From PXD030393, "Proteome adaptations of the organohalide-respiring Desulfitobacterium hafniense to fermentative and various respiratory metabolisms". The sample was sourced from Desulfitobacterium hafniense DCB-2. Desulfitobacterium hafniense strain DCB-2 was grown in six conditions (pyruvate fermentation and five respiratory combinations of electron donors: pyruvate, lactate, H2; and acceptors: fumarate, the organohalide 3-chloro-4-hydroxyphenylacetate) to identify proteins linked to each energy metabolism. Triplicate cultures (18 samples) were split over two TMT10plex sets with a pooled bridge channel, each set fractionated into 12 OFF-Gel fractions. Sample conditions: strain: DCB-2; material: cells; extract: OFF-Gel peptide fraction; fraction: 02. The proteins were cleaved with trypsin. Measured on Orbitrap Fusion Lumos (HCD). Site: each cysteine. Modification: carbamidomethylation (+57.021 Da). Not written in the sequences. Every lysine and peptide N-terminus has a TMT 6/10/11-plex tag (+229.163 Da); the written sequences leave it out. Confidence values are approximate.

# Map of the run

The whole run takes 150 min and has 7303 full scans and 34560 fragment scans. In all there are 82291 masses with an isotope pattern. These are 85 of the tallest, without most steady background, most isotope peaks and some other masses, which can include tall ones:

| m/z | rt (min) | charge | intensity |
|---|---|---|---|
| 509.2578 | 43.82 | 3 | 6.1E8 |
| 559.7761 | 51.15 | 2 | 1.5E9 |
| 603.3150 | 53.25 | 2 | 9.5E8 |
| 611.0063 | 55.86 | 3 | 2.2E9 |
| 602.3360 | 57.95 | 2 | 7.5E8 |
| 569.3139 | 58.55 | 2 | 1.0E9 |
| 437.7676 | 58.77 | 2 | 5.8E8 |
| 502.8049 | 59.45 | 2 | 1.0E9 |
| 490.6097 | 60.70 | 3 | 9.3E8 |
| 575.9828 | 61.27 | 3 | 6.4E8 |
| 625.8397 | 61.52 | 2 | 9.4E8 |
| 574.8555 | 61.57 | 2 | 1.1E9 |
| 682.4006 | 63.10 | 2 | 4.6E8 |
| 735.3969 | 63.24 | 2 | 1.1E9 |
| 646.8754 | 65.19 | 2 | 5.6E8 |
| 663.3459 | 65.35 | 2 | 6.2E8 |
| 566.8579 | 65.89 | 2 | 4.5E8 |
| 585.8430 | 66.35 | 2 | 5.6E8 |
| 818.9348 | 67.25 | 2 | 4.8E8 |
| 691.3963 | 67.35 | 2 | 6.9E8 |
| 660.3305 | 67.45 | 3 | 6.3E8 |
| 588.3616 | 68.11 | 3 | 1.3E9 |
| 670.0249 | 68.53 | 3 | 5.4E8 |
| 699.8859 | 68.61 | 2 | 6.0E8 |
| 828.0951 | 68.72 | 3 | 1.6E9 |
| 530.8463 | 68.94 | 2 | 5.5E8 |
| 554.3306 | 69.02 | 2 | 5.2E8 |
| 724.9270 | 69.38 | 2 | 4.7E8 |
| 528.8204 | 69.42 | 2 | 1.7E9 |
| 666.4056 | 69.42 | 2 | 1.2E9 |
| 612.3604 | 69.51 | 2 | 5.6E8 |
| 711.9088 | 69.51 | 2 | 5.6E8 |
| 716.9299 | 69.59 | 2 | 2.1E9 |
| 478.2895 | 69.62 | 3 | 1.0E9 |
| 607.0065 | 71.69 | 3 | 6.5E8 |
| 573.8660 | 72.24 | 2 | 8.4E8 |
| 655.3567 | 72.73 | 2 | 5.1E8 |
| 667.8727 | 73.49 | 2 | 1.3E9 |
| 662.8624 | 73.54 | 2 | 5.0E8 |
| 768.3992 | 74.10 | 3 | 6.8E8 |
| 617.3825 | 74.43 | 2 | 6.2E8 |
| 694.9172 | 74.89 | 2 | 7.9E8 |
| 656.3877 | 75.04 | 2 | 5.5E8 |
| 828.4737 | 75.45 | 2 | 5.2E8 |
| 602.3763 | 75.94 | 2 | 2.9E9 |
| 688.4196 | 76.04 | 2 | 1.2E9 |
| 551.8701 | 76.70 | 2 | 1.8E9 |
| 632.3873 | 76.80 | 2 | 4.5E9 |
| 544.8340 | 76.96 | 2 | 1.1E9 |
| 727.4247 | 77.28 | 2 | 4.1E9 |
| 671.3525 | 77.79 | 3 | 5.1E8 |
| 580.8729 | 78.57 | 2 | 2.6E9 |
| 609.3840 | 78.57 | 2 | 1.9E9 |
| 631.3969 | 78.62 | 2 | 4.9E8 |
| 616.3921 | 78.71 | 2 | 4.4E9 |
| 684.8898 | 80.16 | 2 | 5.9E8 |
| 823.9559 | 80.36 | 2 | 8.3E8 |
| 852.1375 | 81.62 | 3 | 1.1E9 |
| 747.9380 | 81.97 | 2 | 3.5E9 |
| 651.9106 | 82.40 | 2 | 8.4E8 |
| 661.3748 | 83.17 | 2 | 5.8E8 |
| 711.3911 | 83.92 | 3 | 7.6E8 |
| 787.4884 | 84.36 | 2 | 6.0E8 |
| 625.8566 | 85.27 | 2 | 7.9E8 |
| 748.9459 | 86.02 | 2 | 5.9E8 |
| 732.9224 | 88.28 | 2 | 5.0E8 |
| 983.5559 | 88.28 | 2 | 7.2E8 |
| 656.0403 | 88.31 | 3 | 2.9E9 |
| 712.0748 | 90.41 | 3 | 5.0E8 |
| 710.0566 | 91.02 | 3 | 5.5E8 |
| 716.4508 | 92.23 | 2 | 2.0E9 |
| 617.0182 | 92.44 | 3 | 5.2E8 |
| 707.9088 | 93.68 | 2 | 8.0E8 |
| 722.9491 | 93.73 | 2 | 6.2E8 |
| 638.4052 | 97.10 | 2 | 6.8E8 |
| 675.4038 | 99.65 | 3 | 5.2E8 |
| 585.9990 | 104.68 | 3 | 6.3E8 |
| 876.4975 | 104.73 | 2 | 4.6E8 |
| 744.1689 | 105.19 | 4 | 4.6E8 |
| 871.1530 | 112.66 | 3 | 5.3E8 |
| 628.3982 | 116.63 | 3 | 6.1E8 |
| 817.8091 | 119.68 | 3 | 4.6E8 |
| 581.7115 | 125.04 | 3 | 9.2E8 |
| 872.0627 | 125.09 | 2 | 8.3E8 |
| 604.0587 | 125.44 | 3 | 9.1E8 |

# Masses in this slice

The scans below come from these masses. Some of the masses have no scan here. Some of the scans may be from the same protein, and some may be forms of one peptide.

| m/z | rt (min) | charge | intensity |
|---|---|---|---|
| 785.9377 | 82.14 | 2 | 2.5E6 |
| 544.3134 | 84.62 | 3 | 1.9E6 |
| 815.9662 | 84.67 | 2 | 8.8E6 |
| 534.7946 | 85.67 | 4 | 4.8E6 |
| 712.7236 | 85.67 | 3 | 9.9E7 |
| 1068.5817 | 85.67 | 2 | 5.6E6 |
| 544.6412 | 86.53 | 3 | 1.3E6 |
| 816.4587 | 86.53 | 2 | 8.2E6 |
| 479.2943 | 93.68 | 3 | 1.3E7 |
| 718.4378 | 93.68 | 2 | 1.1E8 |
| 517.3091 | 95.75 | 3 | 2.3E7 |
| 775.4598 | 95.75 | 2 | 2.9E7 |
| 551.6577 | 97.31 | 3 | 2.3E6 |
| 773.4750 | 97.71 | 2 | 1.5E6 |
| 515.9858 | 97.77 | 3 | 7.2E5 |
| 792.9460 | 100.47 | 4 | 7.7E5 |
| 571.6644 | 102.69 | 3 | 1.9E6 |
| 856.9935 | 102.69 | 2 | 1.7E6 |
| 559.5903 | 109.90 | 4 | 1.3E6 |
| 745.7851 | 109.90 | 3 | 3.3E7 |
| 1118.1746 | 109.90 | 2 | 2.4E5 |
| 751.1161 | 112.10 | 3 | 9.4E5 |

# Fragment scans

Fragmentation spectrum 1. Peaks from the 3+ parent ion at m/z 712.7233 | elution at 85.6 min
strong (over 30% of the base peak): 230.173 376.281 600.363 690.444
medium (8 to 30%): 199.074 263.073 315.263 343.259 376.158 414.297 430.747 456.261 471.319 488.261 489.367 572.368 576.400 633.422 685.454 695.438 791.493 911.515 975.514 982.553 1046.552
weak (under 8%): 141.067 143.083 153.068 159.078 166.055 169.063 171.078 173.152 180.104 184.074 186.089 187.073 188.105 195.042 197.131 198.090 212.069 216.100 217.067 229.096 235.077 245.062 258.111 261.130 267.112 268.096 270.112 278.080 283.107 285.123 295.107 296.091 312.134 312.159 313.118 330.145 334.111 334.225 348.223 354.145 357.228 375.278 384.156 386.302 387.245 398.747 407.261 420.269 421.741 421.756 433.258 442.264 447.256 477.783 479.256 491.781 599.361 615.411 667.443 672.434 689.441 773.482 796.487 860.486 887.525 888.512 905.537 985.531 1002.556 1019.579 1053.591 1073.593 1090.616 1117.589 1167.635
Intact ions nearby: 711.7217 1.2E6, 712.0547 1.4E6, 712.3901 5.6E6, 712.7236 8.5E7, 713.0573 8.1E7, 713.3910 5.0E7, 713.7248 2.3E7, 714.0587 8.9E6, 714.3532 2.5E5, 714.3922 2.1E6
Top candidate: IAGELM(ox)DAANNTGGSIK - near certain, 99%
Peak annotations: b4 (600.363), y1 (376.281), y5 (690.444), tag ion (230.173), internal M(ox)D (263.073), y2 (489.367), y4 (633.422), b7-CH4SO (911.515), y3 (576.400), b1 (343.259), y6 (791.493), b2 (414.297), b7 (975.514), a4 (572.368), internal LM(ox)D (376.158), b3 (471.319), a1 (315.263), b8-CH4SO (982.553), b5-H2O (695.438), b8 (1046.552), internal NT (216.100), y7 (905.537), b6 (860.486), internal NN (229.096), b6-CH4SO (796.487), internal TG (159.078), internal GE (187.073), b9-CH4SO (1053.591), y8 (1019.579), internal M(ox)DA (334.111), y7-NH3 (888.512), b9 (1117.589), y8-NH3 (1002.556), internal NT-H2O (198.090), internal NNT (330.145), y6-H2O (773.482), internal AGE (258.111), internal AN (186.089), y5-H2O (672.434), internal TG-H2O (141.067), b10-CH4SO (1167.635), y7-H2O (887.525), y9 (1090.616), y9-NH3 (1073.593), internal LM(ox) (261.130), internal AA (143.083), internal NNT-H2O (312.134), internal NT-CO (188.105), internal GE-H2O (169.063), y6-H2O(2+) (387.245), internal M(ox)D-CO (235.077), y4-H2O (615.411), a2 (386.302)

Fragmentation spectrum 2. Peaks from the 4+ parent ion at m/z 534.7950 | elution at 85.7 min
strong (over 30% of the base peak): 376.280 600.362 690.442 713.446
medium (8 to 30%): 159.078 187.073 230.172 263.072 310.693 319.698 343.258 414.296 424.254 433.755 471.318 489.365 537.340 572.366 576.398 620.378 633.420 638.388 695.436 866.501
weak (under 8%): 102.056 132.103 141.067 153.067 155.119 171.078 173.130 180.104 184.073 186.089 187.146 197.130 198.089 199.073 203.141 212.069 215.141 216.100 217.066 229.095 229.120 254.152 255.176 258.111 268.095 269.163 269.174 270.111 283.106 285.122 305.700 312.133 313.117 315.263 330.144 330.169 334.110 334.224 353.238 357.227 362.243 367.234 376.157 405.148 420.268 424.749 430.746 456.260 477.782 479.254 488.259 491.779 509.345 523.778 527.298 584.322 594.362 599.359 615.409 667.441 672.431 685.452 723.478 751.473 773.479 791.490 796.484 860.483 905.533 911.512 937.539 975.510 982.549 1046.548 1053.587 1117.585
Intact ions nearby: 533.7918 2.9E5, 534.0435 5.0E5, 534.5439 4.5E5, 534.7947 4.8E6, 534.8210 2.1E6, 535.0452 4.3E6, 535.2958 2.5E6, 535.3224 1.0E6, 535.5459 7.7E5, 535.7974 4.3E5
Same neutral mass as scan 1, at another charge and at about the same time. Recurring here: that scan's b9, y1, y2, y3, y4, y5, y6 and y7.
Top candidate: IAGELM(ox)DAANNTGGSIK - near certain, 99%
Peak annotations: b4 (600.362), y1 (376.280), b5 (713.446), y5 (690.442), y2 (489.365), y4 (633.420), tag ion (230.172), b3 (471.318), a4 (572.366), internal M(ox)D (263.072), y3 (576.398), b2 (414.296), b1 (343.258), internal TG (159.078), internal GE (187.073), b5-H2O (695.436), y5-H2O (672.431), b7 (975.510), b7-CH4SO (911.512), a5 (685.452), a1 (315.263), y6 (791.490), internal LM(ox)D (376.157), internal M(ox)DA (334.110), b8 (1046.548), internal NT (216.100), internal NN (229.095), b6 (860.483), b9 (1117.585), y4-H2O (615.409), internal AGE (258.111), y6-H2O (773.479), internal AN (186.089), b8-CH4SO (982.549), internal NT-H2O (198.089), internal TG-H2O (141.067), b6-CH4SO (796.484), b9-CH4SO (1053.587), imm E (102.056), internal M(ox)DAA (405.148), internal NNT (330.144), internal NNT-H2O (312.133), y7 (905.533)

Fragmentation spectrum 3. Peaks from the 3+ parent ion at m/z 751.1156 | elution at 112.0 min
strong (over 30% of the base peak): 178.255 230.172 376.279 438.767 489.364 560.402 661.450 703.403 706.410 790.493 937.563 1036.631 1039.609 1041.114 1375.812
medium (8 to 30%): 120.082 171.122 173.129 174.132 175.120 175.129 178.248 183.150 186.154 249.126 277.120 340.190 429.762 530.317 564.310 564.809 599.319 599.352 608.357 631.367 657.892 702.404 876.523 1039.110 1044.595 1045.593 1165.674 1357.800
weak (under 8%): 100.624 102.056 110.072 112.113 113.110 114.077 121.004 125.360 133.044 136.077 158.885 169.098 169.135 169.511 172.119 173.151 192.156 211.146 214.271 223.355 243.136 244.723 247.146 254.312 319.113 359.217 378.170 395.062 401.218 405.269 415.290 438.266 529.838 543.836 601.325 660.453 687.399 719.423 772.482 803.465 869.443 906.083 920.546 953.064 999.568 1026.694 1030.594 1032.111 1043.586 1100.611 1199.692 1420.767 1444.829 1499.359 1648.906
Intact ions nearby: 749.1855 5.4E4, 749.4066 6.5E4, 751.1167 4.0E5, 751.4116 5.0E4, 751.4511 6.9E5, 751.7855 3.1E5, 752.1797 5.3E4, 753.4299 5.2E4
Top candidate: no peptide assigned

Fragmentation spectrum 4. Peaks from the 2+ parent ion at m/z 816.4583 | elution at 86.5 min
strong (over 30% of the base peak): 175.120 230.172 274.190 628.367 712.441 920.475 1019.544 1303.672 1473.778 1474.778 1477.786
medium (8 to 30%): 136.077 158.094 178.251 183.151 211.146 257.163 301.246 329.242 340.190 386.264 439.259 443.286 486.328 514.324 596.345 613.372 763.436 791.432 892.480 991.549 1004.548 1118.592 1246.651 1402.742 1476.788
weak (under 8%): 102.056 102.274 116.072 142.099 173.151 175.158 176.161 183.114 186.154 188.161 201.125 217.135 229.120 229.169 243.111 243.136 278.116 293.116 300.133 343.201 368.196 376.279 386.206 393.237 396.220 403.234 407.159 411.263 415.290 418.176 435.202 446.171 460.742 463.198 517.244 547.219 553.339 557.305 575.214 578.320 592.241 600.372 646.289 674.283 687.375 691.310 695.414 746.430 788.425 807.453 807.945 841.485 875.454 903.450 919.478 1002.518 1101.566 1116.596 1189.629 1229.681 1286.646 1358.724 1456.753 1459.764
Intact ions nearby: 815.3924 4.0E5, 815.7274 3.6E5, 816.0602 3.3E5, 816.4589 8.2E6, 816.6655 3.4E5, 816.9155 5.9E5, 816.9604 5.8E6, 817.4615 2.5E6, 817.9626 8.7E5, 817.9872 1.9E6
Top candidate: VGGANYQ(deam)VPIEVR - near certain, 99%
Peak annotations: b7 (920.475), tag ion (230.172), y2 (274.190), y12 (1303.672), y1 (175.120), b8 (1019.544), b5 (628.367), y6 (712.441), y5 (613.372), b6 (791.432), a1 (301.246), internal PIE (340.190), a7 (892.480), b1 (329.242), internal PI-CO (183.151), a6 (763.436), y5-NH3 (596.345), imm Y (136.077), b3 (443.286), b4 (514.324), internal PI (211.146), y1-NH3 (158.094), a8 (991.549), y8 (1004.548), y11 (1246.651), internal Q(deam)VPI (439.259), a4 (486.328), y9 (1118.592), b2 (386.264), y2-NH3 (257.163), y7 (841.485), y9-NH3 (1101.566), b11 (1358.724), y10 (1189.629), b10 (1229.681), a5 (600.372), y3-NH3 (386.206), y3 (403.234), internal Q(deam)V-CO (201.125), b7-NH3 (903.450), internal YQ(deam) (293.116), precursor-NH3(2+) (807.945), internal NYQ(deam) (407.159), b8-NH3 (1002.518), precursor-H2O(2+) (807.453), y6-NH3 (695.414), imm E (102.056), internal NY (278.116), internal IE (243.136), internal GGAN (300.133), a3 (415.290), y12-NH3 (1286.646), internal Q(deam)V (229.120), internal GAN (243.111), b9 (1116.596)

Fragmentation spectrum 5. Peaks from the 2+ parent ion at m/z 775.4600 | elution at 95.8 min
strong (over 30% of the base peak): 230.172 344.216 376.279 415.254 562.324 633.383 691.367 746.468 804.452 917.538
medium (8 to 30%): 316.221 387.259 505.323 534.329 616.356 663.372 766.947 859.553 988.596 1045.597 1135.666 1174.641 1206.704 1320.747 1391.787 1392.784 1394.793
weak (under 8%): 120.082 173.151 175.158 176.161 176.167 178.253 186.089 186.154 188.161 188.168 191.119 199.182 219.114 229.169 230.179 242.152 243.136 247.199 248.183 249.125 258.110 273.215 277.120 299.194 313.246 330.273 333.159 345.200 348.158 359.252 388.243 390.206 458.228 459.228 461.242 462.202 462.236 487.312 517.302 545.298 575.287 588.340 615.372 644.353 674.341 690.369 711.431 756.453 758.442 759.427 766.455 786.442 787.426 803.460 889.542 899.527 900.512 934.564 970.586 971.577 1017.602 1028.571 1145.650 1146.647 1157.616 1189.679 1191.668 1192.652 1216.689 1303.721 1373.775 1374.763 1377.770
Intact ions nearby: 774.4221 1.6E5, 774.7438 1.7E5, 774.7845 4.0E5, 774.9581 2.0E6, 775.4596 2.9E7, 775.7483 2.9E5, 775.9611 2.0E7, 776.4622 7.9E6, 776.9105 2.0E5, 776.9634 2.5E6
Top candidate: NAFELIQEK - near certain, 99%
Peak annotations: b4 (691.367), tag ion (230.172), b5 (804.452), b1 (344.216), b2 (415.254), y3 (633.383), b6 (917.538), y1 (376.279), b3 (562.324), y4 (746.468), y2 (505.323), y5 (859.553), a2 (387.259), a4 (663.372), b7 (1045.597), y6 (988.596), y7 (1135.666), precursor-NH3(2+) (766.947), a1 (316.221), a3 (534.329), y3-NH3 (616.356), y8 (1206.704), b8 (1174.641), a6 (889.542), b4-NH3 (674.341), internal AFE (348.158), internal FE (277.120), y3-H2O (615.372), precursor-H2O(2+) (766.455), b5-NH3 (787.426), internal AFEL (461.242), y6-H2O (970.586), internal AF (219.114), internal FEL (390.206), a7 (1017.602), y2-H2O (487.312), b6-NH3 (900.512), imm F (120.082), internal AF-CO (191.119), internal EL (243.136), b3-NH3 (545.298), b5-H2O (786.442), a8 (1146.647), internal QE (258.110), internal IQ (242.152), b7-NH3 (1028.571), b8-NH3 (1157.616), internal FE-CO (249.125), b6-H2O (899.527), y1-NH3 (359.252), y6-NH3 (971.577), y8-NH3 (1189.679)

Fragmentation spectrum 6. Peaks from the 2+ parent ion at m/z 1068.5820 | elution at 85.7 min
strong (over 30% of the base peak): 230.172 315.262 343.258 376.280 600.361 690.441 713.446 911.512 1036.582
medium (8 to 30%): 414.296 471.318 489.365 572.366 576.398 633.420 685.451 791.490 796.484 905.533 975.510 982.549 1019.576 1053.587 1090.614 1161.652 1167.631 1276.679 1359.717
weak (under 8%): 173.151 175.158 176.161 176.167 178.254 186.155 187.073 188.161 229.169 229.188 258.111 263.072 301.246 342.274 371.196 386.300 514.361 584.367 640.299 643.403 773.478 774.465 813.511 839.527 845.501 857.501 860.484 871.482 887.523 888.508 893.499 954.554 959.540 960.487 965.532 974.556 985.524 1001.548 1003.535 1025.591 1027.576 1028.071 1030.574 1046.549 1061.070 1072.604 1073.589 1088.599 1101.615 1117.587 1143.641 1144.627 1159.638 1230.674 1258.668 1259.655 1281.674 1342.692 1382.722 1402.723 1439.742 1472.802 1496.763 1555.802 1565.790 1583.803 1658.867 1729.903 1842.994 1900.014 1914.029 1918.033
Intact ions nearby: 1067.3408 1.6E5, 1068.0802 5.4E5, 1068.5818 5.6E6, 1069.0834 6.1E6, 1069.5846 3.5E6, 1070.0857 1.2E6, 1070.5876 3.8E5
The same neutral mass as scan 1, at another charge and at about the same time. The peaks in common include scan 1's y2, y3, y4, y5, y6, y7, y8 and y9.
Top candidate: IAGELM(ox)DAANNTGGSIK - near certain, 99%
Peak annotations: tag ion (230.172), b4 (600.361), b7-CH4SO (911.512), y1 (376.280), b1 (343.258), a1 (315.262), y5 (690.441), precursor-CH4SO(2+) (1036.582), b5 (713.446), a4 (572.366), y10 (1161.652), b2 (414.296), y8 (1019.576), b8-CH4SO (982.549), y6 (791.490), b3 (471.318), y2 (489.365), a5 (685.451), y7 (905.533), y9 (1090.614), y4 (633.420), y3 (576.398), b9-CH4SO (1053.587), b6-CH4SO (796.484), y12-CH4SO (1359.717), y11 (1276.679), b10-CH4SO (1167.631), b7 (975.510), b11-CH4SO (1281.674), a2 (386.300), y13-CH4SO (1472.802), y16-CH4SO (1729.903), y10-NH3 (1144.627), b8 (1046.549), y15-CH4SO (1658.867), y7-NH3 (888.508), internal AGE (258.111), y6-H2O (773.478), y11-NH3 (1259.655), y10-H2O (1143.641), b12-CH4SO (1382.722), b15-CH4SO (1583.803), b9 (1117.587), b6 (860.484), y9-NH3 (1073.589), b14-CH4SO (1496.763), y6-NH3 (774.465), y7-H2O (887.523), internal AGEL (371.196), y11-H2O (1258.668), y9-H2O (1072.604), internal M(ox)D (263.072), internal GE (187.073), b13-CH4SO (1439.742)

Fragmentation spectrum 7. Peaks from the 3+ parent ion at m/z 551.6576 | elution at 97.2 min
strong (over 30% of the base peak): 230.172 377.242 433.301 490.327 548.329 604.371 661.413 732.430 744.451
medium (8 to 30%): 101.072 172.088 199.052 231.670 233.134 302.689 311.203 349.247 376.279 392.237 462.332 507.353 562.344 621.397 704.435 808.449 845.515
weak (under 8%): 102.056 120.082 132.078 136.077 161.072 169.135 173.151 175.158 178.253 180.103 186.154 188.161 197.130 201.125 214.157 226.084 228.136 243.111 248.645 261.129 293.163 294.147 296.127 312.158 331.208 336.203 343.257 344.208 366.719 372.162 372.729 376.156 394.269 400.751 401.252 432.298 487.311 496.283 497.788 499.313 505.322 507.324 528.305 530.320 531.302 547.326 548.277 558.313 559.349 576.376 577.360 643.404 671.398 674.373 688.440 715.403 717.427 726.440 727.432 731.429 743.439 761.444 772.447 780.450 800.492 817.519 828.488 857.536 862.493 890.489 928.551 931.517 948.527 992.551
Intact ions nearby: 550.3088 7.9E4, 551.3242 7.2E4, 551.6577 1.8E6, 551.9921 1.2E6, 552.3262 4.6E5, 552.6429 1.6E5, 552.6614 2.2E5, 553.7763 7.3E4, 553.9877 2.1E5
Top candidate: FINQIM(ox)LDGK - near certain, 99%
Peak annotations: b4 (732.430), y2 (433.301), b3 (604.371), y3 (548.329), b2 (490.327), b1 (377.242), y4 (661.413), y5-CH4SO (744.451), tag ion (230.172), a4 (704.435), y1 (376.279), y5 (808.449), b5 (845.515), a1 (349.247), internal IM(ox)-CO (233.134), a2 (462.332), imm Q (101.072), internal IM(ox) (261.129), b4-NH3 (715.403), a3 (576.376), a5 (817.519), y3-H2O (530.320), y4(2+) (331.208), imm F (120.082), b5-NH3 (828.488), internal NQ (243.111), b6 (992.551), b6-CH4SO (928.551), y6-CH4SO (857.536), internal M(ox)LD (376.156), y4-H2O (643.404), internal IN (228.136), y3-NH3 (531.302)

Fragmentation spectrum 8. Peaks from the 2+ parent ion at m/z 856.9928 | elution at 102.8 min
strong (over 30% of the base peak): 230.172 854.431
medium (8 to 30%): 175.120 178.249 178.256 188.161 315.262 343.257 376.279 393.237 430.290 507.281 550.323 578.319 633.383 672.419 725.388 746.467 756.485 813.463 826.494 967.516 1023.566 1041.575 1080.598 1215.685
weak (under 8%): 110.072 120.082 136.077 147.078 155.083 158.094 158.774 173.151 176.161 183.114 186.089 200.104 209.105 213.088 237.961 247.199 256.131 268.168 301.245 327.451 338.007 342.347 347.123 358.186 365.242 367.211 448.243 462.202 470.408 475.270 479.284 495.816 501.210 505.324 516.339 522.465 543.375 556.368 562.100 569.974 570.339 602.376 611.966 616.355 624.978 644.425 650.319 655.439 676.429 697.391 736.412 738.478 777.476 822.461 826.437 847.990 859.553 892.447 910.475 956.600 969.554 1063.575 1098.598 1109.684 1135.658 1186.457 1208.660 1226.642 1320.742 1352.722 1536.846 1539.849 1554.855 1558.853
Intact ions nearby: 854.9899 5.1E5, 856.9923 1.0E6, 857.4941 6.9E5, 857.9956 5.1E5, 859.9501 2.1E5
Against scan 5, this peptide measures about 163.07 Da heavier. The peaks in common include that scan's y1, y2, y3, y4, y5 and y7. Shifted by that mass: that scan's b1 to 507.281 (b2 here), b2 to 578.319 (b3 here), b3 to 725.388 (b4 here), b4 to 854.431 (b5 here), b5 to 967.516 (b6 here).
Top candidate: YNAFELIQEK - near certain, 99%
Peak annotations: tag ion (230.172), b5 (854.431), y1 (376.279), b6 (967.516), b2 (507.281), b3 (578.319), y3 (633.383), y4 (746.467), b4 (725.388), b1 (393.237), b7 (1080.598), a3 (550.323), precursor-H2O(2+) (847.990), y2 (505.324), a5 (826.437), y3-NH3 (616.355), a1 (365.242), imm F (120.082), y5 (859.553), imm Y (136.077), b8 (1208.660), y7 (1135.658), internal NAFE (462.202), b7-NH3 (1063.575), a4 (697.391), y9 (1320.742), a2 (479.284)

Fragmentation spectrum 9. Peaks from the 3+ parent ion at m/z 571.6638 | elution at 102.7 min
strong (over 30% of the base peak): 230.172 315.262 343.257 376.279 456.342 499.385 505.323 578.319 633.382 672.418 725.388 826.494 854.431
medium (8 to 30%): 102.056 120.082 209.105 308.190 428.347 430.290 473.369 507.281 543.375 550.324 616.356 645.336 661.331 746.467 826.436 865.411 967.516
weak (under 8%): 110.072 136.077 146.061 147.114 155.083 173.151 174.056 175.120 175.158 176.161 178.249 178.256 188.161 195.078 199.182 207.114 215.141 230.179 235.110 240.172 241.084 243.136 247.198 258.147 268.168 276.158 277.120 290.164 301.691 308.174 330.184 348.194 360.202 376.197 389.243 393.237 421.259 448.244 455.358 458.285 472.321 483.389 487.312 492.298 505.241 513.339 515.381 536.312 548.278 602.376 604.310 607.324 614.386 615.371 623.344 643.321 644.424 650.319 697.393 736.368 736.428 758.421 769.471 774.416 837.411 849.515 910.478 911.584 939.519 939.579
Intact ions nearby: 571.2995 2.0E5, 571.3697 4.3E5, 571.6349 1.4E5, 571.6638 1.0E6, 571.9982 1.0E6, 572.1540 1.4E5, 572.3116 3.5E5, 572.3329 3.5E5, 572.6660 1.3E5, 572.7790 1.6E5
Same neutral mass as scan 8, in a different charge state and at about the same time. Recurring here: that scan's b3, b4, b5, b6, y1, y2, y3 and y4.
Top candidate: YNAFELIQEK - near certain, 99%
Peak annotations: b5 (854.431), tag ion (230.172), y1 (376.279), y3 (633.382), b3 (578.319), y2 (505.323), b4 (725.388), imm F (120.082), b6 (967.516), y3-NH3 (616.356), b2 (507.281), a5 (826.436), y4 (746.467), imm E (102.056), y3-H2O(2+) (308.190), a3 (550.324), y2-H2O (487.312), a4 (697.393), b1 (393.237), a6 (939.519), y3-H2O (615.371), imm Y (136.077), b5-NH3 (837.411)

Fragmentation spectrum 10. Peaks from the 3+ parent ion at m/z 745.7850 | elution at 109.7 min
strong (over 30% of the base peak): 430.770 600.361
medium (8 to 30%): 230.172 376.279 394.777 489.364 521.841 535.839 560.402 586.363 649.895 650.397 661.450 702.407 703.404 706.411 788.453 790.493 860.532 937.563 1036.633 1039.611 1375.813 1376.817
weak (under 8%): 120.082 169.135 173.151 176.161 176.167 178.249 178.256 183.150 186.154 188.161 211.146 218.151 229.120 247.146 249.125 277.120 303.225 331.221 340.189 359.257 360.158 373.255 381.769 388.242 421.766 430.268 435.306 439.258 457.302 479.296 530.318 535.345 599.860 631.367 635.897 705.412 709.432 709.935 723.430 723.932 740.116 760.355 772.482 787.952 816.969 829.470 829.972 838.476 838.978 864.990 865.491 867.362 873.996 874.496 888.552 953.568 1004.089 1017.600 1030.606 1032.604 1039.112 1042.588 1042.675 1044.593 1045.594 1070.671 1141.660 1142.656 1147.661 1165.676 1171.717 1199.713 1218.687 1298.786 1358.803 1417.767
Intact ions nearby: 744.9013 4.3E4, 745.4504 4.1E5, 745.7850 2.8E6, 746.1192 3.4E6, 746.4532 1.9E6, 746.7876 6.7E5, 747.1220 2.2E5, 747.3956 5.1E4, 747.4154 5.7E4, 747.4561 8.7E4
Top candidate: TGKDPIEVFETALK - near certain, 99%
Peak annotations: b4(2+) (430.770), b7(2+) (600.361), tag ion (230.172), y1 (376.279), y4 (661.450), y2 (489.364), y6 (937.563), y5 (790.493), y3 (560.402), b4 (860.532), y10 13C (1376.817), b8(2+) 13C (650.397), y10 (1375.813), b8(2+) (649.895), b6(2+) (535.839), y7 (1036.633), b10(2+) 13C (788.453), b9(2+) 13C (723.932), b10(2+) (787.952), y8 (1165.676), b7 (1199.713), b9(2+) (723.430), imm F (120.082), b5(2+) (479.296), b11(2+) 13C (838.978), y5-H2O (772.482), b11-H2O(2+) 13C (829.972), internal PIE (340.189), internal PI-CO (183.150), b11-H2O(2+) (829.470), b11(2+) (838.476), y9-NH3(2+) (631.367), internal FE (277.120), precursor-NH3(3+) (740.116), b1 (331.221), internal PIEV (439.258), internal GKD (530.318), b12-H2O(2+) 13C (865.491), b3(2+) (373.255), b12(2+) 13C (874.496), a1 (303.225), internal PI (211.146), b6 (1070.671), a6 (1042.675), internal FE-CO (249.125), y8-H2O (1147.661), b12-H2O(2+) (864.990), a7 (1171.717), b12(2+) (873.996), b8 (1298.786), b2 (388.242), b4-H2O(2+) (421.766), internal EV (229.120), internal VF (247.146)

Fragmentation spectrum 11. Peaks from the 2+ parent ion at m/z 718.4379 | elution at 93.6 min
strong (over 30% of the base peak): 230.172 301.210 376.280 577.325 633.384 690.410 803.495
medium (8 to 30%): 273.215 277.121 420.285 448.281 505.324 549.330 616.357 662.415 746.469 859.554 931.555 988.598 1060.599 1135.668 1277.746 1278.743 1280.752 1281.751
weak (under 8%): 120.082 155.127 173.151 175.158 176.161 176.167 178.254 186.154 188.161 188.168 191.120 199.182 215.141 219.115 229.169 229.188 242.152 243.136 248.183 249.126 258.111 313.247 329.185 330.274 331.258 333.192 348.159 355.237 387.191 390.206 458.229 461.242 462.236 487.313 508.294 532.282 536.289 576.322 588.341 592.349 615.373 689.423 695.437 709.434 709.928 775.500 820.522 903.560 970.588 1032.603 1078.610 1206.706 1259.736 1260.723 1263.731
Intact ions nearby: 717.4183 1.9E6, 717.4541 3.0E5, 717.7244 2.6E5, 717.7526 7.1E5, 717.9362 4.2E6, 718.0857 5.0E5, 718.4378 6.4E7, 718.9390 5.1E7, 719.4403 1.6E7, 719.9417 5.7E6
Relative to scan 5, the neutral mass is about 114.04 Da lighter. Shared peaks include that scan's y1, y2, y3, y4, y5, y6 and y7. Shifted by that mass: that scan's b2 to 301.210 (b1 here), b3 to 448.281 (b2 here), b4 to 577.325 (b3 here), b5 to 690.410 (b4 here), b6 to 803.495 (b5 here).
Top candidate: AFELIQEK - near certain, 99%
Peak annotations: b3 (577.325), tag ion (230.172), b4 (690.410), b1 (301.210), y3 (633.384), y1 (376.280), b5 (803.495), b2 (448.281), y2 (505.324), y4 (746.469), a1 (273.215), a3 (549.330), b6 (931.555), y5 (859.554), a4 (662.415), a2 (420.285), y7 (1135.668), internal FE (277.121), y3-NH3 (616.357), y6 (988.598), b7 (1060.599), a5 (775.500), internal FEL (390.206), y3-H2O (615.373), precursor-NH3(2+) (709.928), imm F (120.082), a6 (903.560), precursor-H2O(2+) (709.434), y2-H2O (487.313), internal FE-CO (249.126), a7 (1032.603), y6-H2O (970.588), internal EL (243.136), internal IQ (242.152), internal QE (258.111), internal LIQ (355.237), internal EL-CO (215.141)

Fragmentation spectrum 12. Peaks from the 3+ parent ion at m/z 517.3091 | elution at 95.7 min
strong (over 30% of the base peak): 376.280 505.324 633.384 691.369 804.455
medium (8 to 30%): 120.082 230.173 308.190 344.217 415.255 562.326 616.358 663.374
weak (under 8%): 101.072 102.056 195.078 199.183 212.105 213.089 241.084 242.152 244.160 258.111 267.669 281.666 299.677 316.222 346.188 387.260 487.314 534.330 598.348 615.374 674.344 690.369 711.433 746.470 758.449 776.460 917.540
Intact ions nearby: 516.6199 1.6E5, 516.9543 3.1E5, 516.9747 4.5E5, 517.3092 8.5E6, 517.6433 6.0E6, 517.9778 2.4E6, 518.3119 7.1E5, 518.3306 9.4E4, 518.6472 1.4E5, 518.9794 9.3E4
The same neutral mass as scan 5, in a different charge state and at about the same time. The peaks in common include that scan's b3, b4, b5, b6, y1, y2, y3 and y4.
Top candidate: NAFELIQEK - near certain, 99%
Peak annotations: b4 (691.369), y3 (633.384), y1 (376.280), y2 (505.324), b5 (804.455), b2 (415.255), b3 (562.326), y3-NH3 (616.358), a4 (663.374), tag ion (230.173), y3-H2O(2+) (308.190), b1 (344.217), imm F (120.082), a5 (776.460), y2-H2O (487.314), y4 (746.470), a2 (387.260), a3 (534.330), y3-H2O (615.374), imm E (102.056), b6 (917.540), y2-H2O(2+) (244.160), internal IQ (242.152), imm Q (101.072), internal QE (258.111), b4-NH3 (674.344), a1 (316.222)

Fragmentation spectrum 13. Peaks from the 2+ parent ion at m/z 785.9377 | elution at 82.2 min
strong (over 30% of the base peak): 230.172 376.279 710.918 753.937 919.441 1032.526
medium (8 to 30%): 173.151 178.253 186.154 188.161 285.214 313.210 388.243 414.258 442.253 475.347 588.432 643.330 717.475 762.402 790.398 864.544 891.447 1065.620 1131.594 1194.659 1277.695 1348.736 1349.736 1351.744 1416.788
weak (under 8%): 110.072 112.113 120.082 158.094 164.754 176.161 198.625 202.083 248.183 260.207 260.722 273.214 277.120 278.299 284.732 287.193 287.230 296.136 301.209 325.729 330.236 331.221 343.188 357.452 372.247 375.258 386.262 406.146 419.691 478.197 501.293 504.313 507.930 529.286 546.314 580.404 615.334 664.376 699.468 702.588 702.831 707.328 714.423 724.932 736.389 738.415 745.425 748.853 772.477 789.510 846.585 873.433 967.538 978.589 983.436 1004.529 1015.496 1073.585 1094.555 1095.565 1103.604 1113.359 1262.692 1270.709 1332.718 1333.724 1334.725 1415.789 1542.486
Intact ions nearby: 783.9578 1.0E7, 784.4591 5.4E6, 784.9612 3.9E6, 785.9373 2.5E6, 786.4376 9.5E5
Top candidate: M(ox)ESNFELVK - near certain, 99%
Peak annotations: tag ion (230.172), precursor-CH4SO(2+) (753.937), b6-CH4SO (919.441), y1 (376.279), b7-CH4SO (1032.526), y2 (475.347), b2-CH4SO (442.253), b4-CH4SO (643.330), y3 (588.432), b8-CH4SO (1131.594), b5-CH4SO (790.398), y4 (717.475), y7 (1065.620), y8 (1194.659), y5 (864.544), y6 (978.589), b3-CH4SO (529.286), imm F (120.082), b6 (983.436), y4-H2O (699.468), b4 (707.328)

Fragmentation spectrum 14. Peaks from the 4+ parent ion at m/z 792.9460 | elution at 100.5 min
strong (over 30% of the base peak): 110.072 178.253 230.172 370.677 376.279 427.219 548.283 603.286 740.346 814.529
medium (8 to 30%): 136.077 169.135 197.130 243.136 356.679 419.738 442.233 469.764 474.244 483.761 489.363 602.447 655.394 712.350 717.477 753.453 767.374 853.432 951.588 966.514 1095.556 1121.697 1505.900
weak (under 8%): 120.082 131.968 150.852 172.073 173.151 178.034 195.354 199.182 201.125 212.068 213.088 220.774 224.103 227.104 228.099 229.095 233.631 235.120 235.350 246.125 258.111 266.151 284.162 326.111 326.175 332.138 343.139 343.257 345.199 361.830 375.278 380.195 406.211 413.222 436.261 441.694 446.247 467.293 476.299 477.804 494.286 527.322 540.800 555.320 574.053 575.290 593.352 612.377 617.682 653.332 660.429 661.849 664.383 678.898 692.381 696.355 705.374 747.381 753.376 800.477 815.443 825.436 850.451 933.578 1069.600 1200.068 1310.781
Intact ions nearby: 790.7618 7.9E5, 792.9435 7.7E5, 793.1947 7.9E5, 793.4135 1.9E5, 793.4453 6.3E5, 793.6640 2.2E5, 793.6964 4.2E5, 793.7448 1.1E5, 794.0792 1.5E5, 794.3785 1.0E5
Top candidate: DEEHIIELNNGGLPVSTGIHPDLLK - near certain, 99%
Peak annotations: y5 (814.529), b4(2+) (370.677), b4 (740.346), b3 (603.286), imm H (110.072), b5(2+) (427.219), y1 (376.279), b7(2+) (548.283), tag ion (230.172), b5 (853.432), y3 (602.447), y12(2+) (753.453), b6(2+) (483.761), y6 (951.588), b6 (966.514), b12-NH3(2+) (767.374), b7 (1095.556), y2 (489.363), a4 (712.350), b2 (474.244), y4 (717.477), internal PV-CO (169.135), internal PV (197.130), internal IE (243.136), y8 (1121.697), y10(2+) (655.394), y12 (1505.900), internal PVSTG (442.233), y6-H2O(2+) (467.293), internal PD (213.088), internal NN (229.095), a3 (575.290), a5 (825.436), internal PVS (284.162), b9(2+) (661.849), y6-H2O (933.578), internal PVSTGI (555.320), b9-NH3(2+) (653.332), y6(2+) (476.299), b1 (345.199), internal HP (235.120), internal NNGG (343.139), b11(2+) (747.381), internal PDL (326.175), internal PVS-H2O (266.151), internal NG (172.073), internal EHI (380.195), a2 (446.247)

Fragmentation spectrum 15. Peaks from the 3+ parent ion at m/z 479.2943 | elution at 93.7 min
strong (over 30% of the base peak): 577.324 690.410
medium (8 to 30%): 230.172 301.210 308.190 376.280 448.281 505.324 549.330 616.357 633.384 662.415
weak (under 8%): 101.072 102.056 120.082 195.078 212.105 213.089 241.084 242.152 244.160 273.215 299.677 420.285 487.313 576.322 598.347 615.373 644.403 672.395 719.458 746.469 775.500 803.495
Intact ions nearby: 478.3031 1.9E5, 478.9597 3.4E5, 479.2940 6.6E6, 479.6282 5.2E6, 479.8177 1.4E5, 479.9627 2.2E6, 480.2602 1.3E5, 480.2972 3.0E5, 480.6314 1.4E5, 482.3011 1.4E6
Same neutral mass as scan 11, at another charge and at about the same time. Shared peaks include scan 11's b2, b3, b4, b5, y1, y2, y3 and y4.
Top candidate: AFELIQEK - near certain, 99%
Peak annotations: b3 (577.324), b4 (690.410), y1 (376.280), y2 (505.324), y3 (633.384), y3-NH3 (616.357), b2 (448.281), a3 (549.330), tag ion (230.172), a4 (662.415), b1 (301.210), y3-H2O(2+) (308.190), y2-H2O (487.313), b5 (803.495), a2 (420.285), y3-H2O (615.373), a1 (273.215), imm Q (101.072), y2-H2O(2+) (244.160), y4 (746.469), imm E (102.056), a5 (775.500), b4-H2O (672.395), internal IQ (242.152), imm F (120.082)

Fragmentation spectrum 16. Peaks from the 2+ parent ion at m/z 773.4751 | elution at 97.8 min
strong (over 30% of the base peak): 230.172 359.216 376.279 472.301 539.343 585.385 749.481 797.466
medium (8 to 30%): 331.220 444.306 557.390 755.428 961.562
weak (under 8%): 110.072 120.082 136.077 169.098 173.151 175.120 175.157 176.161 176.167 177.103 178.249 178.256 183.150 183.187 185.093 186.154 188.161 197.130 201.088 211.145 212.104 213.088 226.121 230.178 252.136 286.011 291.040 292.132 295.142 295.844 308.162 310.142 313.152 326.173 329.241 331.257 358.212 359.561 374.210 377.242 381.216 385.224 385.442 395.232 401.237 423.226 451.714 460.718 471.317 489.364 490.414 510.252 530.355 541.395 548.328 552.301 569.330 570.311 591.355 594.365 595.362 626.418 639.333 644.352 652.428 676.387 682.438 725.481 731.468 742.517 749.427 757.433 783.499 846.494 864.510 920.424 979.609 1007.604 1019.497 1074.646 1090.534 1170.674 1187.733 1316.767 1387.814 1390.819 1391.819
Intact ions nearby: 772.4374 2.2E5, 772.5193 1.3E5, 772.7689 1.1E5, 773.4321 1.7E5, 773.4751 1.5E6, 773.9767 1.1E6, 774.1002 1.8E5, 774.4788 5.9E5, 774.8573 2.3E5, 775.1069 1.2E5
Top candidate: EILPDPIYK - near certain, 99%
Peak annotations: y4 (749.481), b1 (359.216), b2 (472.301), tag ion (230.172), b5 (797.466), b3 (585.385), y2 (539.343), y1 (376.279), y6 (961.562), a1 (331.220), a2 (444.306), a3 (557.390), y5 (864.510), internal PD (213.088), internal LP-CO (183.150), y3 (652.428), y7 (1074.646), imm Y (136.077), internal LP (211.145), internal PDP (310.142), b7 (1007.604), internal LPDP (423.226), b4 (682.438), y8(2+) (594.365), b8 (1170.674), y8 (1187.733), y4-H2O (731.468), internal PD-CO (185.093), internal PIY (374.210), internal LPD (326.173), a7 (979.609), y5-H2O (846.494)

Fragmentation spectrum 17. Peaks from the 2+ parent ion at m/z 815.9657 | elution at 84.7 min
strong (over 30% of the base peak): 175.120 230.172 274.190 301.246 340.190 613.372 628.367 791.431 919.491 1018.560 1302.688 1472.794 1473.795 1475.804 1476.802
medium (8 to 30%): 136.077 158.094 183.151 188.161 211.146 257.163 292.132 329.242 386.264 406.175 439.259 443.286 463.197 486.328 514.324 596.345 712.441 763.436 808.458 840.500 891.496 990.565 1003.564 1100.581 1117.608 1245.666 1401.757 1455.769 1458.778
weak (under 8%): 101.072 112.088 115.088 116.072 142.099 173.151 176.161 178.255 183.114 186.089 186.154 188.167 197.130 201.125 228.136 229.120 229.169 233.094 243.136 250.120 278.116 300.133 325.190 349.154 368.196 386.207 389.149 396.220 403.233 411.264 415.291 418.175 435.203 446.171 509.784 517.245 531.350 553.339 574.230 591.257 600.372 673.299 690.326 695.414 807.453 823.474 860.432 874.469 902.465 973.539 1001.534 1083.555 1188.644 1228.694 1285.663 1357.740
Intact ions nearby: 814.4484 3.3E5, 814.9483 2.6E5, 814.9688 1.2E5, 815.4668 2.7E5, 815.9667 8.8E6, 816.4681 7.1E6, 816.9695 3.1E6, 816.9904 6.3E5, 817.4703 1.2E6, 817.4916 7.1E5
Against scan 4, the neutral mass is about 0.99 Da lighter. Shared peaks include that scan's b4, b5, b6, y1, y2, y3, y5 and y6. Shifted by that mass: scan 4's b7 to 919.491, b8 to 1018.560, b10 to 1228.694, b11 to 1357.740, y7 to 840.500.
Top candidate: VGGANYQVPIEVR - near certain, 99%
Peak annotations: tag ion (230.172), b7 (919.491), y2 (274.190), b5 (628.367), y12 (1302.688), y1 (175.120), y5 (613.372), b6 (791.431), b8 (1018.560), a1 (301.246), internal PIE (340.190), b1 (329.242), internal PI-CO (183.151), a7 (891.496), y5-NH3 (596.345), imm Y (136.077), a6 (763.436), internal PI (211.146), b4 (514.324), b3 (443.286), y1-NH3 (158.094), y8 (1003.564), y9 (1117.608), a8 (990.565), internal VPIE (439.259), a4 (486.328), y6 (712.441), b2 (386.264), y11 (1245.666), y2-NH3 (257.163), internal YQ (292.132), y9-NH3 (1100.581), y7 (840.500), internal NYQ (406.175), y10 (1188.644), precursor-NH3(2+) (807.453), internal GGAN (300.133), a5 (600.372), y3 (403.233), internal EV-CO (201.125), b7-NH3 (902.465), b11 (1357.740), y3-NH3 (386.207), b8-NH3 (1001.534), y12-NH3 (1285.663), y6-NH3 (695.414), y7-NH3 (823.474), imm Q (101.072), internal AN (186.089), internal EV (229.120), internal VP (197.130), internal QVP (325.190), internal NY (278.116), internal IE (243.136), a3 (415.291), imm R-NH3 (112.088), internal NY-CO (250.120), b10 (1228.694), internal QV (228.136), internal ANY (349.154)

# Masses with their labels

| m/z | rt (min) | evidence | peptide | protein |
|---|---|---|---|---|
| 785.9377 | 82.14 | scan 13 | M(ox)ESNFELVK | Putative PAS/PAC sensor protein (B8FPY1) |
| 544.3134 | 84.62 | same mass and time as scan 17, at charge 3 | VGGANYQVPIEVR | rpsG |
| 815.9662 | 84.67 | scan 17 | VGGANYQVPIEVR | rpsG |
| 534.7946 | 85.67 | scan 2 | IAGELM(ox)DAANNTGGSIK | rpsG |
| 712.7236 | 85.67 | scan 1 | IAGELM(ox)DAANNTGGSIK | rpsG |
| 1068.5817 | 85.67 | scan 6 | IAGELM(ox)DAANNTGGSIK | rpsG |
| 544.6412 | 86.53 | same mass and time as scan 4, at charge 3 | VGGANYQ(deam)VPIEVR | rpsG |
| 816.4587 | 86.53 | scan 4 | VGGANYQ(deam)VPIEVR | rpsG |
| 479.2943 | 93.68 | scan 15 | AFELIQEK | rpsG |
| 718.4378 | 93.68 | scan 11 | AFELIQEK | rpsG |
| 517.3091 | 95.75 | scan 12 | NAFELIQEK | rpsG |
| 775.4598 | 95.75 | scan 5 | NAFELIQEK | rpsG |
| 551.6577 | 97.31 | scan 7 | FINQIM(ox)LDGK | rpsG |
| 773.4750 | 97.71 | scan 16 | EILPDPIYK | rpsG |
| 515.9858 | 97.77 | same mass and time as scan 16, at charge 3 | EILPDPIYK | rpsG |
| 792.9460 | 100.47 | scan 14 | DEEHIIELNNGGLPVSTGIHPDLLK | Putative PAS/PAC sensor protein (B8FPY1) |
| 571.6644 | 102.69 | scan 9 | YNAFELIQEK | rpsG |
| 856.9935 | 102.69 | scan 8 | YNAFELIQEK | rpsG |
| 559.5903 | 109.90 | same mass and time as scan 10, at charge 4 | TGKDPIEVFETALK | rpsG |
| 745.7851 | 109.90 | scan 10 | TGKDPIEVFETALK | rpsG |
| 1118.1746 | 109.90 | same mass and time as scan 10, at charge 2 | TGKDPIEVFETALK | rpsG |
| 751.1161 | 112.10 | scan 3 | unknown | - |

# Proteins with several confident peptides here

- Scans 1, 2, 4, 5, 6, 7, 8, 9, 10, 11, 12, 15, 16 and 17: 8 peptides of Small ribosomal subunit protein uS7 (rpsG, B8G1W2). These scans cover residues 11-19, 26-35, 44-67, 80-92 and 120-136 of its 156 residues.
- Scans 13 and 14: 2 peptides of Putative PAS/PAC sensor protein (Dhaf_1749, B8FPY1). These scans cover residues 1-9 and 274-298 of its 377 residues.